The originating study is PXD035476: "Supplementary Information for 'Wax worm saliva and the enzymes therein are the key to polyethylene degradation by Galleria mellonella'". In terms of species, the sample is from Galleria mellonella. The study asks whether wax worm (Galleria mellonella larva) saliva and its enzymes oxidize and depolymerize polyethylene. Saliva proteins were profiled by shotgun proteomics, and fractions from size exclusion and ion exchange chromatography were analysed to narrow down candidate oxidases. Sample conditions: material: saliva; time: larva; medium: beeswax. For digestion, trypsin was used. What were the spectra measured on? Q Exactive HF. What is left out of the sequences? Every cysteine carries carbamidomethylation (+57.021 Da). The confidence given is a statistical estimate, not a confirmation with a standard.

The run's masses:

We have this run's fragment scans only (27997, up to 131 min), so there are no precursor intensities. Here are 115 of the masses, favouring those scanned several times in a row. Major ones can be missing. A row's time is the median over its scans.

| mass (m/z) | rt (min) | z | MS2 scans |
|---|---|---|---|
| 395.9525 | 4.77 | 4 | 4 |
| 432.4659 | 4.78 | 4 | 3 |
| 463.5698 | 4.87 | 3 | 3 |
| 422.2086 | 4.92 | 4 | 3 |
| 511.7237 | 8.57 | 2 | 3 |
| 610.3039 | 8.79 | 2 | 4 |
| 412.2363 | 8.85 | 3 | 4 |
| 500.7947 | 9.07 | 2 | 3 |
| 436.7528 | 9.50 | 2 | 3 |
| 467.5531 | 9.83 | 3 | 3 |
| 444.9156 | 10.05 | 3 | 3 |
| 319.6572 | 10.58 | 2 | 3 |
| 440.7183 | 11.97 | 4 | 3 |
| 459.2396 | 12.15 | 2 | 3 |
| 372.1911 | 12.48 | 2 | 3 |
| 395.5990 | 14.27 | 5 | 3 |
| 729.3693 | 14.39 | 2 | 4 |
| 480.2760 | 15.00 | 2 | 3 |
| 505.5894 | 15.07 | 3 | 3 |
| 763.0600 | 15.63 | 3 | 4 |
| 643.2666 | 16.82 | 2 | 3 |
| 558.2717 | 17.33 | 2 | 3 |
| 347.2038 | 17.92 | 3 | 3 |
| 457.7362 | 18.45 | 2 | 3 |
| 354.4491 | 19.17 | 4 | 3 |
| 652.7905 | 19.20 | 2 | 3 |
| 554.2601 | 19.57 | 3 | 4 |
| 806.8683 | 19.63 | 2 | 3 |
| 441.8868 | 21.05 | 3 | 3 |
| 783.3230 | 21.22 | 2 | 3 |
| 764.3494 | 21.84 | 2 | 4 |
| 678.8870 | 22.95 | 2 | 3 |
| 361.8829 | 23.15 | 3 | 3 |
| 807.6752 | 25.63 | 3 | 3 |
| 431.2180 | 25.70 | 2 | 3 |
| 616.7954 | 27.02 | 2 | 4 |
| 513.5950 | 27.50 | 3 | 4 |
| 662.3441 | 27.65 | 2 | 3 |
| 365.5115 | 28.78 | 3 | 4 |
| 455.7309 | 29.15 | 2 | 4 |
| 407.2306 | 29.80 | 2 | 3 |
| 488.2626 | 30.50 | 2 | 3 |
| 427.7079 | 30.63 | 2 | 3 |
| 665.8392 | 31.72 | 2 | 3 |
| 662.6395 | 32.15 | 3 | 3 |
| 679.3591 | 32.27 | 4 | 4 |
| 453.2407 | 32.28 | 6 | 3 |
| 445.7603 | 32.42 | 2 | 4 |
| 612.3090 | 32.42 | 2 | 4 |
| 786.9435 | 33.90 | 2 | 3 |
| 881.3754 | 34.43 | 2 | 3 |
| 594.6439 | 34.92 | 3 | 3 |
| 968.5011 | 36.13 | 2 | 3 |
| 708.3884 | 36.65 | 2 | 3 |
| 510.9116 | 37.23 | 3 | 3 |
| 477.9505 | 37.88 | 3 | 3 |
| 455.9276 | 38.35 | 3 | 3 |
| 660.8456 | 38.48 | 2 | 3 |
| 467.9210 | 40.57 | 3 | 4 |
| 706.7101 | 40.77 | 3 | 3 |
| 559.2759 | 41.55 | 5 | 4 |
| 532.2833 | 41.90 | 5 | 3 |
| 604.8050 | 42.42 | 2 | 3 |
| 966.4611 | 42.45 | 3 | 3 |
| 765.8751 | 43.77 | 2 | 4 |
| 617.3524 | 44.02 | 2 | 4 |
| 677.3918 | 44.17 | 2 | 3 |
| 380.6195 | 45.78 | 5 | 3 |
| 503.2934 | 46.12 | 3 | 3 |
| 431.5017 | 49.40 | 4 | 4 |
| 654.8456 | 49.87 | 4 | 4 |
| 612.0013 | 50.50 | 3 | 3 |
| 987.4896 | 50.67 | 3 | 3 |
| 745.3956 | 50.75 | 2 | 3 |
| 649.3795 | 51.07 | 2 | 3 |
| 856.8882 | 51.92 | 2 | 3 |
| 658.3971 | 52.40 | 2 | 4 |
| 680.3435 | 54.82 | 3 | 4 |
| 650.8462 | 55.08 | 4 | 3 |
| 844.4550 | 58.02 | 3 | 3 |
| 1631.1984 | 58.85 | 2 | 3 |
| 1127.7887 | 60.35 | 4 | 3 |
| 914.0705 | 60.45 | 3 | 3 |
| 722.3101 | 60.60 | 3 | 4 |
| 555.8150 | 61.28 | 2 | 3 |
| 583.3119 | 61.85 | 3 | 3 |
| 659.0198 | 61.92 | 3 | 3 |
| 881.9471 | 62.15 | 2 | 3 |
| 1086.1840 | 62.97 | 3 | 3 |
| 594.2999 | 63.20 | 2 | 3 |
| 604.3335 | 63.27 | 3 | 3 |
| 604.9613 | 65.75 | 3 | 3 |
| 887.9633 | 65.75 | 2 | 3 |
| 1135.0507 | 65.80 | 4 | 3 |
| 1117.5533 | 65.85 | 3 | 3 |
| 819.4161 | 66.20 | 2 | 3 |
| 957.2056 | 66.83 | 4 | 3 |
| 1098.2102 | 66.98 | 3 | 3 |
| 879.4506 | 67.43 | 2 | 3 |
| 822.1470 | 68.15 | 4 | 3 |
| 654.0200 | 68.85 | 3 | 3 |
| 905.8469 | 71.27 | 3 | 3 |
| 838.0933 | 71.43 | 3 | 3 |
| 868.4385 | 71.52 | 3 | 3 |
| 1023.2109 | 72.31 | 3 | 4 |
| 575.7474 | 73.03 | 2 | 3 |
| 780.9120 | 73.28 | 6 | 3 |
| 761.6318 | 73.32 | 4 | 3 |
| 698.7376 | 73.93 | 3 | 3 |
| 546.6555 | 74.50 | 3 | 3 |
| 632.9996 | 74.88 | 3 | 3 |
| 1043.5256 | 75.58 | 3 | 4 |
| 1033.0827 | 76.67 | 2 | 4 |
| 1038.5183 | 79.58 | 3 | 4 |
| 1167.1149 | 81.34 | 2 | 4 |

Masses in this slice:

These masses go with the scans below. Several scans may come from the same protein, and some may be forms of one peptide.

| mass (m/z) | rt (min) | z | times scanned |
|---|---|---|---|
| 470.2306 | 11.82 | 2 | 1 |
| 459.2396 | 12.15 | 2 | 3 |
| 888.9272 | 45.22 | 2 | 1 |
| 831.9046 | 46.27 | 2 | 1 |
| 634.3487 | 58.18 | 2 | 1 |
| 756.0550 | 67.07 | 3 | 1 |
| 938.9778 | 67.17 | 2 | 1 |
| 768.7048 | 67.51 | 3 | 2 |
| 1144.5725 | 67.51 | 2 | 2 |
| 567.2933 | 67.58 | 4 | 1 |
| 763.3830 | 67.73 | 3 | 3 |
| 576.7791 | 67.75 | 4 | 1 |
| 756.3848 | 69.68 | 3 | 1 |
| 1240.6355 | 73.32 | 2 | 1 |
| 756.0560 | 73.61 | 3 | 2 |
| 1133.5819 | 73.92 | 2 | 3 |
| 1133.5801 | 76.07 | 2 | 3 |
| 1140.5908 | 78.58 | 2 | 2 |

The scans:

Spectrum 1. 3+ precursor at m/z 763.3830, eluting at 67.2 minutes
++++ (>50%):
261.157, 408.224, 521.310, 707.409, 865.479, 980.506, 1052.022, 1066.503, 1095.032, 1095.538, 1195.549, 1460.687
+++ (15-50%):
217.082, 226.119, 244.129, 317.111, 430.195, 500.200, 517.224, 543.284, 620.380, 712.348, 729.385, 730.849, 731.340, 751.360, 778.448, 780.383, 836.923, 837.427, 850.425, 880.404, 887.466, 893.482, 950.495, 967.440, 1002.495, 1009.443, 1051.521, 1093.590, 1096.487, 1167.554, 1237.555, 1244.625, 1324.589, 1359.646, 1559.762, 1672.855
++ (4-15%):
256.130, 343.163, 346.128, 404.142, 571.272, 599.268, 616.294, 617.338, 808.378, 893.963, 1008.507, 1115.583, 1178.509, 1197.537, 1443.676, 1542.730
Peak annotations: 244.129: y2-NH3 | 256.130: b3-H2O | 261.157: y2 | 317.111: int(SDN) | 343.163: int(DNL) | 404.142: int(SSDN) | 408.224: y3 | 430.195: int(SDNL) | 521.310: y4 | 599.268: b6-NH3 | 616.294: b6 | 620.380: y5 | 707.409: y6 | 712.348: b7-NH3 | 729.385: b7 | 730.849: y13++ | 778.448: y7 | 780.383: y14++ | 836.923: y15++ | 837.427: y15++ iso1 | 865.479: y8 | 950.495: y17++ | 980.506: y9 | 1051.521: y19++ | 1052.022: y19++ iso1 | 1066.503: b10 | 1093.590: y10 | 1095.032: y20++ | 1095.538: y20++ iso1 | 1167.554: a11 | 1195.549: b11 | 1359.646: y12 | 1443.676: y13-NH3 | 1460.687: y13 | 1542.730: y14-NH3 | 1559.762: y14 | 1672.855: y15
Potential peptides:
#1 VSSDNLLVTDEIDSASVLFNK with a sodium ion in place of a proton (+21.982 Da); the site is not settled	high

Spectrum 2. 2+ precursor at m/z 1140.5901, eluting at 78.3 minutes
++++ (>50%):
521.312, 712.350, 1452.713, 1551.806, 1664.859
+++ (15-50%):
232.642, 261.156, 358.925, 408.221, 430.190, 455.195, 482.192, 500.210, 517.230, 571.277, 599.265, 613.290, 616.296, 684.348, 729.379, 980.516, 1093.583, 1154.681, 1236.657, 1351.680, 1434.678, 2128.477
Compared with scan 1, this peptide measures about 7.96 Da lighter. Shared peaks include that scan's b6, b7, y2, y3, y4, y9 and y10. Shifted by that mass: that scan's y12 to 1351.680, y13 to 1452.713, y14 to 1551.806, y15 to 1664.859.
Peak annotations: 261.156: y2 | 408.221: y3 | 521.312: y4 | 599.265: b6-NH3 | 616.296: b6 | 712.350: b7-NH3 | 729.379: b7 | 980.516: y9 | 1093.583: y10 | 1236.657: y11 | 1351.680: y12 | 1452.713: y13 | 1551.806: y14 | 1664.859: y15
Potential peptides:
#1 VSSDNLLVTDE(+14.02)IDSASVLFNK	high

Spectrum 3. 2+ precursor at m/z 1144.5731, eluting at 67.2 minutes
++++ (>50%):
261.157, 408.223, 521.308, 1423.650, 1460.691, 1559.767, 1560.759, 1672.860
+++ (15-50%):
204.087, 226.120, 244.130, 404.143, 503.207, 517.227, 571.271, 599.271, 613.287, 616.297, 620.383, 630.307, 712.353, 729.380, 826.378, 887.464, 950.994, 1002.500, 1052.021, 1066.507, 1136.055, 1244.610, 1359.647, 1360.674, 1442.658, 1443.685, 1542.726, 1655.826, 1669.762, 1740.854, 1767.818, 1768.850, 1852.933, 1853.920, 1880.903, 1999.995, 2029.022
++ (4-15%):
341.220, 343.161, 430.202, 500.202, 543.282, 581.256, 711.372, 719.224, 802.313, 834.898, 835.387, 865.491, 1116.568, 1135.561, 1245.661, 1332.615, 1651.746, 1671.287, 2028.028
The same neutral mass as scan 1, at another charge and at about the same time. A modification may sit on another residue here, which would move the fragments between the two sites. Shared peaks include scan 1's y3, y4, y5, y8, y12, y13, y14 and y15.
Peak annotations: 244.130: y2-NH3 | 261.157: y2 | 341.220: int(NLL) | 343.161: int(DNL) | 404.143: int(SSDN) | 408.223: y3 | 503.207: b5 | 521.308: y4 | 599.271: b6-NH3 | 616.297: b6 | 620.383: y5 | 711.372: b7-H2O | 712.353: b7-NH3 | 729.380: b7 | 865.491: y8 | 1002.500: y9 | 1135.561: parent-H2O++ | 1136.055: parent-NH3++ | 1244.610: y11 | 1359.647: y12 | 1423.650: b13 | 1442.658: y13-H2O | 1443.685: y13-NH3 | 1460.691: y13 | 1542.726: y14-NH3 | 1559.767: y14 | 1560.759: y14 iso1 | 1651.746: b16-NH3 | 1655.826: y15-NH3 | 1672.860: y15 | 1767.818: b17 | 1852.933: a18 | 1880.903: b18
Potential peptides:
#1 VSSDNLLVTDEIDSASVLFNK, carrying a sodium ion in place of a proton (+21.982 Da) at an undetermined site	high

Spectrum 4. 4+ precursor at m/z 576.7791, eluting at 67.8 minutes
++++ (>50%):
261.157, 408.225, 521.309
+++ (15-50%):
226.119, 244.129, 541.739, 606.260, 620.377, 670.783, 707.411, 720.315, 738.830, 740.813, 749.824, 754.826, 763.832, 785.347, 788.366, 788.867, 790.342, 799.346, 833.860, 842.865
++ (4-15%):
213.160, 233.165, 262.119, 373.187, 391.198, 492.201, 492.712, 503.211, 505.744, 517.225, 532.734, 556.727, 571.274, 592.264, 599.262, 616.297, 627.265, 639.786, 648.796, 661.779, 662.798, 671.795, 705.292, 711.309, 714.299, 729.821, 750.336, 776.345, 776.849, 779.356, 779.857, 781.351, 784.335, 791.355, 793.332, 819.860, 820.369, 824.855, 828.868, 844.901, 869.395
Peak annotations: 244.129: y2-NH3 | 261.157: y2 | 391.198: y3-NH3 | 408.225: y3 | 503.211: b5 | 521.309: y4 | 599.262: b6-NH3 | 616.297: b6 | 620.377: y5 | 707.411: y6 | 729.821: y13-H2O++ | 738.830: y13++ | 779.356: y14-H2O++ | 779.857: y14-NH3++ | 788.366: y14++ | 788.867: y14++ iso1 | 844.901: y15++
Potential peptides:
#1 VSSDNLLVTDEIDSASVLFNK and a calcium ion in place of two protons (+37.947 Da), position not fixed by the fragments	low

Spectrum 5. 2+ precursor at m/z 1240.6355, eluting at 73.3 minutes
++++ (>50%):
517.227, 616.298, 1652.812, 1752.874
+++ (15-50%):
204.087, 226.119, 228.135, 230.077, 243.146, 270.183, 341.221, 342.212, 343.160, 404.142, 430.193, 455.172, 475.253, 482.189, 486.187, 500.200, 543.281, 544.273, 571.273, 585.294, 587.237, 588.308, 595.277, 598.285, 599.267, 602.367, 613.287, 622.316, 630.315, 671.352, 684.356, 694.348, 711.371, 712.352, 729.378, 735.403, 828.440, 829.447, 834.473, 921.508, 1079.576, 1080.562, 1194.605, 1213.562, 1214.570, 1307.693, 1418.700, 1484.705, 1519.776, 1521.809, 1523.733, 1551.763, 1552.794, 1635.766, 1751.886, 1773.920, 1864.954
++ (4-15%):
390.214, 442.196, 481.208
Relative to scan 3, the neutral mass is about 192.12 Da heavier. The peaks in common include that scan's b6 and b7. Moved by the same mass: that scan's y9 to 1194.605 (y11 here), y12 to 1551.763 (y14 here), y13 to 1652.812 (y15 here), y14 to 1751.886 (y16 here), y15 to 1864.954 (y17 here).
Peak annotations: 228.135: int(NL) | 230.077: int(DN) | 243.146: int(NK) | 341.221: int(NLL) | 342.212: int(NKV) | 343.160: int(DNL) | 390.214: int(FNK) | 404.142: int(SSDN) | 430.193: int(SDNL) | 475.253: y4 | 486.187: b5-NH3 | 598.285: b6-H2O | 599.267: b6-NH3 | 616.298: b6 | 622.316: y5 | 711.371: b7-H2O | 712.352: b7-NH3 | 729.378: b7 | 735.403: y6 | 828.440: b8 | 834.473: y7 | 921.508: y8 | 1079.576: y10 | 1194.605: y11 | 1307.693: y12 | 1418.700: y13-H2O | 1551.763: y14 | 1635.766: y15-NH3 | 1652.812: y15 | 1751.886: y16 | 1864.954: y17
Potential peptides:
#1 VSSDNLLVTDEIDSASVLFNKVD	high

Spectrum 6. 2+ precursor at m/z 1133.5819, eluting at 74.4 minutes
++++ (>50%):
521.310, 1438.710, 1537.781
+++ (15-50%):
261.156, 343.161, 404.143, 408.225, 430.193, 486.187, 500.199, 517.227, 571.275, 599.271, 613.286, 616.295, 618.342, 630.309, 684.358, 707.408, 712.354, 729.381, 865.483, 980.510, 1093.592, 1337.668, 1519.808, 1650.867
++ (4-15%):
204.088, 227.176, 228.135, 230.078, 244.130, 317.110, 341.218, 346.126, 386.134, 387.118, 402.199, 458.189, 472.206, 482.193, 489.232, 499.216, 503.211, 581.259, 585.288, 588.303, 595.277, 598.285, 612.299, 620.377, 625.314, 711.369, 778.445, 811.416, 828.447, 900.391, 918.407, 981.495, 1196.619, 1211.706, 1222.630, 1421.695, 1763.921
Against scan 2, the neutral mass is about 14.02 Da lighter. Shared peaks include scan 2's b6, b7, y2, y3, y4, y9 and y10. Shifted by that mass: that scan's y11 to 1222.630, y12 to 1337.668, y13 to 1438.710, y14 to 1537.781, y15 to 1650.867.
Peak annotations: 227.176: int(LL) | 228.135: int(NL) | 230.078: int(DN) | 244.130: y2-NH3 | 261.156: y2 | 317.110: int(SDN) | 341.218: int(NLL) | 343.161: int(DNL) | 346.126: int(TDE) | 404.143: int(SSDN) | 408.225: y3 | 430.193: int(SDNL) | 486.187: b5-NH3 | 503.211: b5 | 521.310: y4 | 588.303: a6 | 598.285: b6-H2O | 599.271: b6-NH3 | 616.295: b6 | 620.377: y5 | 707.408: y6 | 711.369: b7-H2O | 712.354: b7-NH3 | 729.381: b7 | 778.445: y7 | 811.416: b8-NH3 | 828.447: b8 | 865.483: y8 | 980.510: y9 | 1093.592: y10 | 1222.630: y11 | 1337.668: y12 | 1421.695: y13-NH3 | 1438.710: y13 | 1537.781: y14 | 1650.867: y15 | 1763.921: y16
Potential peptides:
#1 VSSDNLLVTDEIDSASVLFNK	very high

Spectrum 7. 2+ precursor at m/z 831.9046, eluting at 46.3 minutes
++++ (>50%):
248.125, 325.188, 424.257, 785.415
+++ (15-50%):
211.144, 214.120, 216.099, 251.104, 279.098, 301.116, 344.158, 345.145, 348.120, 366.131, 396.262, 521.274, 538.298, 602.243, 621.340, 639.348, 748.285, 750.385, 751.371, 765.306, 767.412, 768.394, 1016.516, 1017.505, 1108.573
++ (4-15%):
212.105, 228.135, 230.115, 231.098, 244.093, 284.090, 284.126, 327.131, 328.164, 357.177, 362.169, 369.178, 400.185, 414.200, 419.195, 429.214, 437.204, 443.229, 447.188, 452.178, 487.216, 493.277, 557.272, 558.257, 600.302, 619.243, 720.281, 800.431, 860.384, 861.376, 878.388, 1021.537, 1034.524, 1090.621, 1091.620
Peak annotations: 211.144: int(IP) | 214.120: int(NV) | 216.099: int(NT) | 228.135: int(LN) | 230.115: y2-H2O | 231.098: y2-NH3 | 244.093: int(NE) | 248.125: y2 | 251.104: a2 | 279.098: b2 | 301.116: int(GNE) | 325.188: int(PLN) | 328.164: int(NVN) | 344.158: y3-H2O | 345.145: y3-NH3 | 348.120: b3-H2O | 357.177: int(NEI) | 362.169: y3 | 366.131: b3 | 400.185: int(VGNE) | 414.200: int(GNEI) | 424.257: int(PLNV) | 443.229: y4-H2O | 447.188: b4-H2O | 538.298: int(PLNVN) | 557.272: y5-H2O | 558.257: y5-NH3 | 619.243: b6-NH3 | 639.348: int(PLNVNT) | 748.285: b7-NH3 | 765.306: b7 | 767.412: y7-H2O | 768.394: y7-NH3 | 785.415: y7 | 860.384: b8-H2O | 878.388: b8
Potential peptides:
#1 YDSVGNEIPLNVNTQ	high

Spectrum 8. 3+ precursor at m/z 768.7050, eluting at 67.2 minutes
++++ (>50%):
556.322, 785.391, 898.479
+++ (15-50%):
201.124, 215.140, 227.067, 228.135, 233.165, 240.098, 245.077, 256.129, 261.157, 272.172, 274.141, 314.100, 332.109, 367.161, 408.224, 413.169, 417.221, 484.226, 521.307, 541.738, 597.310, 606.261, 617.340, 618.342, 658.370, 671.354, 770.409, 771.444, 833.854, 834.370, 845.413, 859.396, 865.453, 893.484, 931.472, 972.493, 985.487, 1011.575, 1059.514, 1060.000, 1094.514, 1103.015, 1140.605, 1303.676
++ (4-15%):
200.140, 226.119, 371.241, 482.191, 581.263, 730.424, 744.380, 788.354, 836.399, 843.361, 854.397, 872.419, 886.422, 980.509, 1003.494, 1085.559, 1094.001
Peak annotations: 256.129: b3-H2O | 261.157: y2 | 274.141: b3 | 408.224: y3 | 521.307: y4 | 788.354: y14++ | 836.399: y15-NH3++ | 980.509: y9 | 1059.514: y19++ | 1094.001: y20-H2O++ | 1094.514: y20-NH3++ | 1103.015: y20++
Potential peptides:
#1 VSSDNLLVTDEIDSASVLFNK, carrying a calcium ion in place of two protons (+37.947 Da) at an undetermined site	low

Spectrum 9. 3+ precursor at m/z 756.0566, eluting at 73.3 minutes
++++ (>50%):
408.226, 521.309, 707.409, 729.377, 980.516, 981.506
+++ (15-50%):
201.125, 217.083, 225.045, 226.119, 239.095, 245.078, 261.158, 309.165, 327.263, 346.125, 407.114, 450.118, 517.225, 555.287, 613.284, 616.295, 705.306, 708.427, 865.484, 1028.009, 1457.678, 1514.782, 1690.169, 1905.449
Same neutral mass as scan 6, in a different charge state. The peaks in common include that scan's b6, b7, y2, y3, y4, y6, y8 and y9.
Peak annotations: 201.125: int(VT) | 217.083: int(TD) | 245.078: int(DE) | 261.158: y2 | 346.125: int(TDE) | 408.226: y3 | 521.309: y4 | 616.295: b6 | 707.409: y6 | 729.377: b7 | 865.484: y8 | 980.516: y9
Potential peptides:
#1 VSSDNLLVTDEIDSASVLFNK	high

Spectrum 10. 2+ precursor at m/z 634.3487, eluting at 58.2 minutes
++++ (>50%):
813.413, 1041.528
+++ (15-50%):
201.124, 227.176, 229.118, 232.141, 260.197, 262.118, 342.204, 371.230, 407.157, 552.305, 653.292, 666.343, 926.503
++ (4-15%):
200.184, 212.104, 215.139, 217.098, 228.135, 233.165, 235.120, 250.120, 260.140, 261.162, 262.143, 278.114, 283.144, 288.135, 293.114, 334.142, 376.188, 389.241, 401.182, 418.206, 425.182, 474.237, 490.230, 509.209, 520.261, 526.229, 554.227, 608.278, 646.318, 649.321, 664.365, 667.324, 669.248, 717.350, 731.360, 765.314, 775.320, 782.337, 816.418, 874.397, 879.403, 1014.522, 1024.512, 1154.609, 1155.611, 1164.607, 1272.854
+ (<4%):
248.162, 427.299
Peak annotations: 201.124: int(ID-CO) | 227.176: b2 | 229.118: int(ID) | 233.165: int(IF-CO) | 250.120: int(NY-CO) | 260.197: y2 | 261.162: int(IF) | 262.118: int(FN) | 278.114: int(NY) | 293.114: int(YE) | 342.204: b3 | 371.230: y3-H2O | 376.188: int(DIF) | 389.241: y3 | 407.157: int(NYE) | 425.182: int(FNY) | 490.230: int(DIFN) | 552.305: y4 | 554.227: int(FNYE) | 649.321: y5-NH3 | 666.343: y5 | 813.413: y6 | 926.503: y7 | 1024.512: y8-NH3 | 1041.528: y8 | 1154.609: y9 | 1155.611: y9 iso1
Potential peptides:
#1 LIDIFNYELK	high

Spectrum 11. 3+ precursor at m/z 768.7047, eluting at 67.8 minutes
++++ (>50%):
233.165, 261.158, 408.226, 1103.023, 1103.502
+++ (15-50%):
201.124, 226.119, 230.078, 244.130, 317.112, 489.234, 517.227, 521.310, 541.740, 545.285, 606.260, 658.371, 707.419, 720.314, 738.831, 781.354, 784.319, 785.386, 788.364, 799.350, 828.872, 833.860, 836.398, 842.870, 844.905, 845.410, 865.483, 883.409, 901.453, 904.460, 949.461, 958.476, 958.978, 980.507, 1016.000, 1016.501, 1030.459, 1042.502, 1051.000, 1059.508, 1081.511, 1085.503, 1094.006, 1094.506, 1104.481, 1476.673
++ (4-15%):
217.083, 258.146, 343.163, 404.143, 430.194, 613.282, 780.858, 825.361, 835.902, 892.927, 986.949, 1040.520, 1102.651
Compared with scan 6, this peptide measures about 37.94 Da heavier. Shared peaks include scan 6's y2, y3, y4, y6, y8 and y9. Shifted by that mass: scan 6's y13 to 1476.673.
Peak annotations: 201.124: int(VT) | 230.078: int(DN) | 244.130: y2-NH3 | 258.146: int(ASV) | 261.158: y2 | 317.112: int(SDN) | 343.163: int(DNL) | 404.143: int(SSDN) | 408.226: y3 | 430.194: int(SDNL) | 521.310: y4 | 707.419: y6 | 738.831: y13++ | 788.364: y14++ | 835.902: y15-H2O++ | 836.398: y15-NH3++ | 844.905: y15++ | 845.410: y15++ iso1 | 865.483: y8 | 892.927: y16-NH3++ | 901.453: y16++ | 949.461: y17-H2O++ | 958.476: y17++ | 958.978: y17++ iso1 | 980.507: y9 | 1016.000: y18++ | 1016.501: y18++ iso1 | 1051.000: y19-NH3++ | 1059.508: y19++ | 1094.006: y20-H2O++ | 1094.506: y20-NH3++ | 1103.023: y20++ | 1476.673: y13
Potential peptides:
#1 VSSDNLLVTDEIDSASVLFNK and a calcium ion in place of two protons (+37.947 Da), position not fixed by the fragments	high

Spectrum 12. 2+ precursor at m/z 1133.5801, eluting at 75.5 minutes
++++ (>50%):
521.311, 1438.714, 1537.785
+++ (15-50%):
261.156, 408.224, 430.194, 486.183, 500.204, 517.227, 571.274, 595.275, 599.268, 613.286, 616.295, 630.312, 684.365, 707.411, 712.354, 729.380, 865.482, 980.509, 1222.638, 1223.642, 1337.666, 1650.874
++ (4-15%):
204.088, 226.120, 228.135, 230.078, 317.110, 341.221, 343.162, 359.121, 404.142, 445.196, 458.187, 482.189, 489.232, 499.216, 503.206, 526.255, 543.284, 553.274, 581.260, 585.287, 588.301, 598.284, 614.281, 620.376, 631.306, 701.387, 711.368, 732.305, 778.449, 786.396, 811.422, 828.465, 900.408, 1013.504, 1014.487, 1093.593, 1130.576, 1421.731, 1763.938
The same neutral mass as scan 9, at another charge, but 2 min later. Recurring here: scan 9's b6, b7, y2, y3, y4, y6, y8 and y9.
Peak annotations: 228.135: int(NL) | 230.078: int(DN) | 261.156: y2 | 317.110: int(SDN) | 341.221: int(NLL) | 343.162: int(DNL) | 404.142: int(SSDN) | 408.224: y3 | 430.194: int(SDNL) | 445.196: int(VTDE) | 486.183: b5-NH3 | 503.206: b5 | 521.311: y4 | 588.301: a6 | 598.284: b6-H2O | 599.268: b6-NH3 | 616.295: b6 | 620.376: y5 | 701.387: a7 | 707.411: y6 | 711.368: b7-H2O | 712.354: b7-NH3 | 729.380: b7 | 778.449: y7 | 811.422: b8-NH3 | 865.482: y8 | 980.509: y9 | 1093.593: y10 | 1222.638: y11 | 1223.642: y11 iso1 | 1337.666: y12 | 1438.714: y13 | 1537.785: y14 | 1650.874: y15 | 1763.938: y16
Potential peptides:
#1 VSSDNLLVTDEIDSASVLFNK	very high

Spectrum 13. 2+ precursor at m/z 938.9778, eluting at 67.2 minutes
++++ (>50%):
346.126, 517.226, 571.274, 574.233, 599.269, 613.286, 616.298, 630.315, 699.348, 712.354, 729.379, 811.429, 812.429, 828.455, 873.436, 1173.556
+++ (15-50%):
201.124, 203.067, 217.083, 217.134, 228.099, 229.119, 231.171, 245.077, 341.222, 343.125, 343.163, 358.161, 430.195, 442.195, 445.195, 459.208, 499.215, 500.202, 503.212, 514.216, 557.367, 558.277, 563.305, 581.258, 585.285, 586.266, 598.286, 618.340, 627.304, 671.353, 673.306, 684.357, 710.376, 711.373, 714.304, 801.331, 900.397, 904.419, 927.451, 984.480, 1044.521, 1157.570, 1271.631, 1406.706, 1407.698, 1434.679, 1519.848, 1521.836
Against scan 12, this peptide measures about 389.20 Da lighter. Recurring here: scan 12's b5, b6 and b7. Moved by the same mass: that scan's y5 to 231.171 (y2 here).
Peak annotations: 231.171: y2 | 341.222: int(NLL) | 343.163: int(DNL) | 346.126: int(TDE) | 358.161: int(DEI) | 430.195: int(SDNL) | 445.195: int(VTDE) | 459.208: int(TDEI) | 503.212: b5 | 598.286: b6-H2O | 599.269: b6-NH3 | 616.298: b6 | 711.373: b7-H2O | 712.354: b7-NH3 | 729.379: b7 | 811.429: b8-NH3 | 828.455: b8 | 1044.521: b10 | 1173.556: b11
Potential peptides:
#1 VSSDNLLVTDEIDSASVL	high

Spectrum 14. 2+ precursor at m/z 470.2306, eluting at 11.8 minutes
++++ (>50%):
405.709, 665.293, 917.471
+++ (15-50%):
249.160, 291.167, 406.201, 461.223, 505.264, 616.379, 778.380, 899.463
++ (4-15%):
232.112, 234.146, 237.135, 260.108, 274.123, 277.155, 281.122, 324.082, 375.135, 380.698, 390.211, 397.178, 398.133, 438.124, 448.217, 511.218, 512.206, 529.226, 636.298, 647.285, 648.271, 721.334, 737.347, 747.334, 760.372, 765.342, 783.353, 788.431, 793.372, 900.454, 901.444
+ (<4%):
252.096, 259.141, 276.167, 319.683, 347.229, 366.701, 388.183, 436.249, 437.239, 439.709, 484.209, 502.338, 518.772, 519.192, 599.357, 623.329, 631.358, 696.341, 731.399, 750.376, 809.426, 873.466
Peak annotations: 259.141: y2-NH3 | 276.167: y2 | 324.082: b3 | 438.124: b4 | 461.223: parent-H2O++ | 502.338: y4 | 599.357: y5-NH3 | 616.379: y5 | 731.399: y6 | 737.347: a7 | 747.334: b7-H2O | 765.342: b7 | 788.431: y7
Potential peptides:
#1 EGDNLITR with a sodium ion in place of a proton (+21.982 Da); the site is not settled	moderate

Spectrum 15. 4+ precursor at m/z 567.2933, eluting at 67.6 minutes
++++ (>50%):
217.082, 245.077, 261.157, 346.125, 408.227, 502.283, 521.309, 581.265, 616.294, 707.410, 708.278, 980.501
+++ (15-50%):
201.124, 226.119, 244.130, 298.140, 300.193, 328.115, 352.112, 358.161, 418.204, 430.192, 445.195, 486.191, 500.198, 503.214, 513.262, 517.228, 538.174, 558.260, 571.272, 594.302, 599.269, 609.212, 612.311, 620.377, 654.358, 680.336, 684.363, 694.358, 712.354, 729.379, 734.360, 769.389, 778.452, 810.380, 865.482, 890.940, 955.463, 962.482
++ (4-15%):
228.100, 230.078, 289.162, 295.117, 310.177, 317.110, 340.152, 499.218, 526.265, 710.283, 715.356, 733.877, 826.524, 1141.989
Same neutral mass as scan 12, at another charge, but 8 min earlier. Shared peaks include that scan's y2, y3, y4, y5, y6, y7, y8 and y9.
Peak annotations: 244.130: y2-NH3 | 261.157: y2 | 300.193: int(SVL) | 317.110: int(SDN) | 328.115: int(TDE-H2O) | 340.152: int(DEI-H2O) | 346.125: int(TDE) | 358.161: int(DEI) | 408.227: y3 | 430.192: int(SDNL) | 445.195: int(VTDE) | 486.191: b5-NH3 | 503.214: b5 | 521.309: y4 | 599.269: b6-NH3 | 616.294: b6 | 620.377: y5 | 707.410: y6 | 712.354: b7-NH3 | 729.379: b7 | 769.389: y14++ | 778.452: y7 | 865.482: y8 | 962.482: y9-H2O | 980.501: y9
Potential peptides:
#1 VSSDNLLVTDEIDSASVLFNK	very high

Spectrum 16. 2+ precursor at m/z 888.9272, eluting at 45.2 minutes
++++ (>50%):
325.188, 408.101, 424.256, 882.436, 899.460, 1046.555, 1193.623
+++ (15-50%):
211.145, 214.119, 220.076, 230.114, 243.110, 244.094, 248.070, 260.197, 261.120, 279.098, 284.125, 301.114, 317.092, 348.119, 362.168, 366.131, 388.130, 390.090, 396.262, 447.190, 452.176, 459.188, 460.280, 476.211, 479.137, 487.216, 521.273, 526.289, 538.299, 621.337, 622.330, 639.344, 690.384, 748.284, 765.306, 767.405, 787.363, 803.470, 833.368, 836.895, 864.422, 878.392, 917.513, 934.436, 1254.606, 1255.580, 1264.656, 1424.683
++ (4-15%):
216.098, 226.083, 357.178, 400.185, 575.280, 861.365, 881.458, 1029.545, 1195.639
Relative to scan 7, the neutral mass is about 114.05 Da heavier. The peaks in common include that scan's b2, b3, b7 and b8. Shifted by that mass: scan 7's y2 to 362.168 (y3 here), y3 to 476.211 (y4 here), y7 to 899.460 (y8 here).
Peak annotations: 243.110: y2-H2O | 244.094: y2-NH3 | 261.120: y2 | 279.098: b2 | 301.114: int(GNE) | 325.188: int(PLN) | 348.119: b3-H2O | 357.178: int(NEI) | 362.168: y3 | 366.131: b3 | 400.185: int(VGNE) | 424.256: int(PLNV) | 447.190: b4-H2O | 459.188: y4-NH3 | 476.211: y4 | 538.299: int(PLNVN) | 575.280: y5 | 639.344: int(PLNVNT) | 748.284: b7-NH3 | 765.306: b7 | 861.365: b8-NH3 | 878.392: b8 | 881.458: y8-H2O | 882.436: y8-NH3 | 899.460: y8
Potential peptides:
#1 YDSVGNEIPLNVNTQN	very high

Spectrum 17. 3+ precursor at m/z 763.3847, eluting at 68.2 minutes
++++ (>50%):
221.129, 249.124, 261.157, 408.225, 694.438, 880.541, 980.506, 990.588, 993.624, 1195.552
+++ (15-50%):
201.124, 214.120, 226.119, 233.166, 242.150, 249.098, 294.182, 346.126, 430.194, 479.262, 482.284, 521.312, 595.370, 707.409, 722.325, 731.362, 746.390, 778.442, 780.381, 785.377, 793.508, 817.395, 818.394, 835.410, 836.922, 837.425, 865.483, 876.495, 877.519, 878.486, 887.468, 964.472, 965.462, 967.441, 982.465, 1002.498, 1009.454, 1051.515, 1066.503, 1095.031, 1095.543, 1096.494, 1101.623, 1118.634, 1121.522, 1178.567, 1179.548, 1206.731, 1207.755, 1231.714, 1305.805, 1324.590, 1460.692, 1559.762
The same neutral mass as scan 3, in a different charge state. A modification may sit on another residue here, which would move the fragments between the two sites. Recurring here: scan 3's y2, y3, y4, y8, y13 and y14.
Peak annotations: 261.157: y2 | 408.225: y3 | 430.194: int(SDNL) | 521.312: y4 | 707.409: y6 | 722.325: y13-NH3++ | 778.442: y7 | 780.381: y14++ | 836.922: y15++ | 837.425: y15++ iso1 | 865.483: y8 | 980.506: y9 | 1051.515: y19++ | 1066.503: b10 | 1095.031: y20++ | 1195.552: b11 | 1460.692: y13 | 1559.762: y14
Potential peptides:
#1 VSSDNLLVTDEIDSASVLFNK and a sodium ion in place of a proton (+21.982 Da), position not fixed by the fragments	high

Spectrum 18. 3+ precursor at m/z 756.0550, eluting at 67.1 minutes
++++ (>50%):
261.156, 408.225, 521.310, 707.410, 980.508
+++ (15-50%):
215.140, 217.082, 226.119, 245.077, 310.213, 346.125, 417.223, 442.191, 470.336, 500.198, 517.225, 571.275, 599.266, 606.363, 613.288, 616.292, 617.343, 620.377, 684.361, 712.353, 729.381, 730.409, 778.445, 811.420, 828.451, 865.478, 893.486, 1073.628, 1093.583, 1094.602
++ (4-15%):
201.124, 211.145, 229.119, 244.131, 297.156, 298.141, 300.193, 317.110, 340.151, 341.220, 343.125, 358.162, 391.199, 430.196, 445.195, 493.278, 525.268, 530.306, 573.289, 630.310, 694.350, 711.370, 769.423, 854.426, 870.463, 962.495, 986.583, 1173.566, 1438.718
The same neutral mass as scan 15, at another charge. The peaks in common include scan 15's y2, y3, y4, y5, y6, y7, y8 and y9.
Peak annotations: 201.124: int(VT) | 217.082: int(TD) | 229.119: int(ID) | 244.131: y2-NH3 | 245.077: int(DE) | 261.156: y2 | 300.193: int(SVL) | 317.110: int(SDN) | 340.151: int(DEI-H2O) | 341.220: int(NLL) | 346.125: int(TDE) | 358.162: int(DEI) | 391.199: y3-NH3 | 408.225: y3 | 430.196: int(SDNL) | 445.195: int(VTDE) | 521.310: y4 | 599.266: b6-NH3 | 616.292: b6 | 620.377: y5 | 707.410: y6 | 711.370: b7-H2O | 712.353: b7-NH3 | 729.381: b7 | 778.445: y7 | 811.420: b8-NH3 | 828.451: b8 | 865.478: y8 | 962.495: y9-H2O | 980.508: y9 | 1093.583: y10 | 1173.566: b11 | 1438.718: y13
Potential peptides:
#1 VSSDNLLVTDEIDSASVLFNK	very high

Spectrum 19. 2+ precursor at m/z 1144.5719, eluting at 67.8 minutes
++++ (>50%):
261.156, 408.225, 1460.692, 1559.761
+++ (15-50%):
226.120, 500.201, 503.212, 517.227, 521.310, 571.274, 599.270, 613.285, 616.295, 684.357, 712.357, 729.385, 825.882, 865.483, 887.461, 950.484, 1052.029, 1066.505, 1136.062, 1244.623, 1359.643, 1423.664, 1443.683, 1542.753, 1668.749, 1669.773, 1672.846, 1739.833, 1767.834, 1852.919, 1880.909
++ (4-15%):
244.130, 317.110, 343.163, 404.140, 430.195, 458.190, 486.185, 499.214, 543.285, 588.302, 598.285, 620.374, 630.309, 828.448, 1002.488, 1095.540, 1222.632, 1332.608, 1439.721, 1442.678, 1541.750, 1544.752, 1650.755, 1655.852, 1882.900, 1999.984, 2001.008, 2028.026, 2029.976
The same neutral mass as scan 1, in a different charge state. Shared peaks include scan 1's y4, y5, y8, y12, y13, y14, y15 and y17++.
Peak annotations: 244.130: y2-NH3 | 261.156: y2 | 317.110: int(SDN) | 343.163: int(DNL) | 404.140: int(SSDN) | 408.225: y3 | 430.195: int(SDNL) | 486.185: b5-NH3 | 503.212: b5 | 521.310: y4 | 588.302: a6 | 598.285: b6-H2O | 599.270: b6-NH3 | 616.295: b6 | 620.374: y5 | 712.357: b7-NH3 | 729.385: b7 | 828.448: b8 | 865.483: y8 | 950.484: y17++ | 1066.505: b10 | 1136.062: parent-NH3++ | 1222.632: y11 | 1359.643: y12 | 1423.664: b13 | 1442.678: y13-H2O | 1460.692: y13 | 1541.750: y14-H2O | 1542.753: y14-H2O iso1 | 1559.761: y14 | 1650.755: b16-H2O | 1668.749: b16 | 1672.846: y15 | 1739.833: a17 | 1767.834: b17 | 1852.919: a18 | 1880.909: b18
Potential peptides:
#1 VSSDNLLVTDEIDSASVLFNK, carrying a sodium ion in place of a proton (+21.982 Da) at an undetermined site	high

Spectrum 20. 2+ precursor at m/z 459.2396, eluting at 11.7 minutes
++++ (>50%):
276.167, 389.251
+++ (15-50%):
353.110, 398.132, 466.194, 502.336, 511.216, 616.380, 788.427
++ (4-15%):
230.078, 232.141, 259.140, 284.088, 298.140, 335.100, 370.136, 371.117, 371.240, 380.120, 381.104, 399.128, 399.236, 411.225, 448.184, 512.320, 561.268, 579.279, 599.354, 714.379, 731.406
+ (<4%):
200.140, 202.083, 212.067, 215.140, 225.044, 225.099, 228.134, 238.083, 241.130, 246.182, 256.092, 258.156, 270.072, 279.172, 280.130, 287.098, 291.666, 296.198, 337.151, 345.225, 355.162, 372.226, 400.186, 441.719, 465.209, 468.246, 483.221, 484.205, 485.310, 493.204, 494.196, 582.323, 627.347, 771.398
Peak annotations: 200.140: int(NL-CO) | 202.083: int(DN-CO) | 215.140: int(IT) | 228.134: int(NL) | 230.078: int(DN) | 258.156: y2-H2O | 259.140: y2-NH3 | 276.167: y2 | 284.088: b3-H2O | 287.098: int(GDN) | 371.240: y3-H2O | 372.226: y3-NH3 | 389.251: y3 | 398.132: b4-H2O | 400.186: int(GDNL) | 485.310: y4-NH3 | 502.336: y4 | 511.216: b5-H2O | 599.354: y5-NH3 | 616.380: y5 | 714.379: y6-NH3 | 731.406: y6 | 771.398: y7-NH3 | 788.427: y7
Potential peptides:
#1 EGDNLITR	very high

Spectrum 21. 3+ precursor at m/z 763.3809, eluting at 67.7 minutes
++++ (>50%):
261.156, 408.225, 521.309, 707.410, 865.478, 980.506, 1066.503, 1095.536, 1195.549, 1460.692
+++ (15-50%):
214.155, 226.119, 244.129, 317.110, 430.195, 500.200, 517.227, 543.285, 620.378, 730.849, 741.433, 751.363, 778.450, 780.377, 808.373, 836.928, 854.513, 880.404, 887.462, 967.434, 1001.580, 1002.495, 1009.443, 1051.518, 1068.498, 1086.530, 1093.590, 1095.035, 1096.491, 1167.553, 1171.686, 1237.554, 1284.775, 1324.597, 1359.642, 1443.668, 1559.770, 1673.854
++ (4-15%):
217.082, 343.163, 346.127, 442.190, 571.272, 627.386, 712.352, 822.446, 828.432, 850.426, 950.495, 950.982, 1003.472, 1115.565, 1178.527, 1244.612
The same precursor as scan 1. A modification may sit on another residue here, which would move the fragments between the two sites. The peaks in common include that scan's y13, y13++, y14, y14++, y15++, y17++, y19++ and y20++.
Peak annotations: 217.082: int(TD) | 244.129: y2-NH3 | 261.156: y2 | 317.110: int(SDN) | 343.163: int(DNL) | 408.225: y3 | 430.195: int(SDNL) | 521.309: y4 | 620.378: y5 | 707.410: y6 | 712.352: b7-NH3 | 730.849: y13++ | 778.450: y7 | 780.377: y14++ | 836.928: y15++ | 865.478: y8 | 950.495: y17++ | 980.506: y9 | 1051.518: y19++ | 1086.530: y20-NH3++ | 1093.590: y10 | 1095.035: y20++ | 1095.536: y20++ iso1 | 1167.553: a11 | 1178.527: b11-NH3 | 1195.549: b11 | 1244.612: y11 | 1359.642: y12 | 1443.668: y13-NH3 | 1460.692: y13 | 1559.770: y14
Potential peptides:
#1 VSSDNLLVTDEIDSASVLFNK, carrying a sodium ion in place of a proton (+21.982 Da) at an undetermined site	high

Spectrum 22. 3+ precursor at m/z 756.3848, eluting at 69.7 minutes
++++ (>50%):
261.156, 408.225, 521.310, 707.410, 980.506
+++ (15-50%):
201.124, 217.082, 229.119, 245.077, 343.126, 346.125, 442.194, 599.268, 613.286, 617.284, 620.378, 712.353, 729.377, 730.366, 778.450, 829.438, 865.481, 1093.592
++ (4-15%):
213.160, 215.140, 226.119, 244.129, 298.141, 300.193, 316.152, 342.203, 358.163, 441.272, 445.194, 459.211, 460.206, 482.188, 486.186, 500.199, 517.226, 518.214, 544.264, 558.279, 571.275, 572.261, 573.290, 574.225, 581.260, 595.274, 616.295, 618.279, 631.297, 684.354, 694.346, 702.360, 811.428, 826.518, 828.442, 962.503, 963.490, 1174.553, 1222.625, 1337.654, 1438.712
Against scan 6, this peptide measures about 0.98 Da heavier. The peaks in common include scan 6's y6, y7, y8, y9, y10, y11, y12 and y13. Shifted by that mass: scan 6's b6 to 617.284, b7 to 730.366, b8 to 829.438.
Peak annotations: 201.124: int(VT) | 213.160: int(LV) | 217.082: int(TD) | 229.119: int(N(+0.98)L) | 244.129: y2-NH3 | 245.077: int(DE) | 261.156: y2 | 298.141: int(VTD-H2O) | 300.193: int(SVL) | 316.152: int(VTD) | 342.203: int(N(+0.98)LL) | 346.125: int(TDE) | 358.163: int(DEI) | 408.225: y3 | 441.272: int(N(+0.98)LLV) | 445.194: int(VTDE) | 459.211: int(TDEI) | 486.186: b5-H2O | 521.310: y4 | 599.268: b6-H2O | 617.284: b6 | 620.378: y5 | 694.346: y19+++ | 707.410: y6 | 712.353: b7-H2O | 730.366: b7 | 778.450: y7 | 811.428: b8-H2O | 829.438: b8 | 865.481: y8 | 962.503: y9-H2O | 963.490: y9-NH3 | 980.506: y9 | 1093.592: y10 | 1174.553: b11 | 1222.625: y11 | 1337.654: y12 | 1438.712: y13
Potential peptides:
#1 VSSDN(+0.98)LLVTDEIDSASVLFNK	high

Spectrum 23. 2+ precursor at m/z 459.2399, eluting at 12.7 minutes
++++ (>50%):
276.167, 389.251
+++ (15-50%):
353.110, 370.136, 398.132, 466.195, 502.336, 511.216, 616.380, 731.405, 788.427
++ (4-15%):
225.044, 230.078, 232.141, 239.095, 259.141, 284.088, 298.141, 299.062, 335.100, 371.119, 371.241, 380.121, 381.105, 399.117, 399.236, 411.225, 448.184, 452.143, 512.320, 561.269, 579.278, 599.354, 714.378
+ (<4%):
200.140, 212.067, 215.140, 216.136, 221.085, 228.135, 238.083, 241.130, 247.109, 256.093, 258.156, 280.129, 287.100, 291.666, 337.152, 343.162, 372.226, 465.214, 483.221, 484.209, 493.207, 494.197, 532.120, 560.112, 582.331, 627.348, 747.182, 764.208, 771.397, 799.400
The same precursor as scan 20. Shared peaks include scan 20's y2, y3, y4, y5, y6 and y7.
Peak annotations: 200.140: int(NL-CO) | 215.140: int(IT) | 228.135: int(NL) | 230.078: int(DN) | 258.156: y2-H2O | 259.141: y2-NH3 | 276.167: y2 | 284.088: b3-H2O | 287.100: int(GDN) | 343.162: int(DNL) | 371.241: y3-H2O | 372.226: y3-NH3 | 389.251: y3 | 398.132: b4-H2O | 399.117: b4-NH3 | 502.336: y4 | 511.216: b5-H2O | 599.354: y5-NH3 | 616.380: y5 | 714.378: y6-NH3 | 731.405: y6 | 771.397: y7-NH3 | 788.427: y7
Potential peptides:
#1 EGDNLITR	very high

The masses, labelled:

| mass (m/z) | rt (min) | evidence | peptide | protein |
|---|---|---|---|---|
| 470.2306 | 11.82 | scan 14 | EGDNLITR + a sodium ion in place of a proton (+21.982 Da) (site open) (uncertain) | Acidic juvenile hormone-suppressible protein 1 (A0ABM3N002), if the peptide is right |
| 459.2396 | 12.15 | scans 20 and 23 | EGDNLITR | Acidic juvenile hormone-suppressible protein 1 (A0ABM3N002) |
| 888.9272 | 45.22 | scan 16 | YDSVGNEIPLNVNTQN | Acidic juvenile hormone-suppressible protein 1 (A0ABM3N002) |
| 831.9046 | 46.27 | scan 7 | YDSVGNEIPLNVNTQ | Acidic juvenile hormone-suppressible protein 1 (A0ABM3N002) |
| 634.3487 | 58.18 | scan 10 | LIDIFNYELK | Acidic juvenile hormone-suppressible protein 1 (A0ABM3N002) |
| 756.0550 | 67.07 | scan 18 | VSSDNLLVTDEIDSASVLFNK | Acidic juvenile hormone-suppressible protein 1 (A0ABM3N002) |
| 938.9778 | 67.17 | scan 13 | VSSDNLLVTDEIDSASVL | Acidic juvenile hormone-suppressible protein 1 (A0ABM3N002) |
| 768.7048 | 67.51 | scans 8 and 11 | VSSDNLLVTDEIDSASVLFNK with a calcium ion in place of two protons (+37.947 Da); the site is not settled | Acidic juvenile hormone-suppressible protein 1 (A0ABM3N002) |
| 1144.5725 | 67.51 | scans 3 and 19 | VSSDNLLVTDEIDSASVLFNK, carrying a sodium ion in place of a proton (+21.982 Da) at an undetermined site | Acidic juvenile hormone-suppressible protein 1 (A0ABM3N002) |
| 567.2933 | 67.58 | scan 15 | VSSDNLLVTDEIDSASVLFNK | Acidic juvenile hormone-suppressible protein 1 (A0ABM3N002) |
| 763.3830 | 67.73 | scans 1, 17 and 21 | VSSDNLLVTDEIDSASVLFNK with a sodium ion in place of a proton (+21.982 Da) (unlocalised) | Acidic juvenile hormone-suppressible protein 1 (A0ABM3N002) |
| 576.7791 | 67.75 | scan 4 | VSSDNLLVTDEIDSASVLFNK with a calcium ion in place of two protons (+37.947 Da) (unlocalised) (only a guess) | Acidic juvenile hormone-suppressible protein 1 (A0ABM3N002), if the peptide is right |
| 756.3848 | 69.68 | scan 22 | VSSDN(+0.98)LLVTDEIDSASVLFNK | Acidic juvenile hormone-suppressible protein 1 (A0ABM3N002) |
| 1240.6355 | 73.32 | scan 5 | VSSDNLLVTDEIDSASVLFNKVD | Acidic juvenile hormone-suppressible protein 1 (A0ABM3N002) |
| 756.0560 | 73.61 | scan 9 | VSSDNLLVTDEIDSASVLFNK | Acidic juvenile hormone-suppressible protein 1 (A0ABM3N002) |
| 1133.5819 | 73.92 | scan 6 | VSSDNLLVTDEIDSASVLFNK | Acidic juvenile hormone-suppressible protein 1 (A0ABM3N002) |
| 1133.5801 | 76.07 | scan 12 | VSSDNLLVTDEIDSASVLFNK | Acidic juvenile hormone-suppressible protein 1 (A0ABM3N002) |
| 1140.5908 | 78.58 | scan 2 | VSSDNLLVTDE(+14.02)IDSASVLFNK | Acidic juvenile hormone-suppressible protein 1 (A0ABM3N002) |

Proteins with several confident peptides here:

- Scans 1, 2, 3, 5, 6, 7, 9, 10, 11, 12, 13, 15, 16, 17, 18, 19, 20, 21, 22 and 23: 7 peptides of Acidic juvenile hormone-suppressible protein 1 (LOC113516266, A0ABM3N002). These scans cover residues 534-549 and 552-592 of its 706 residues. Scans 4, 8 and 14 may belong here too.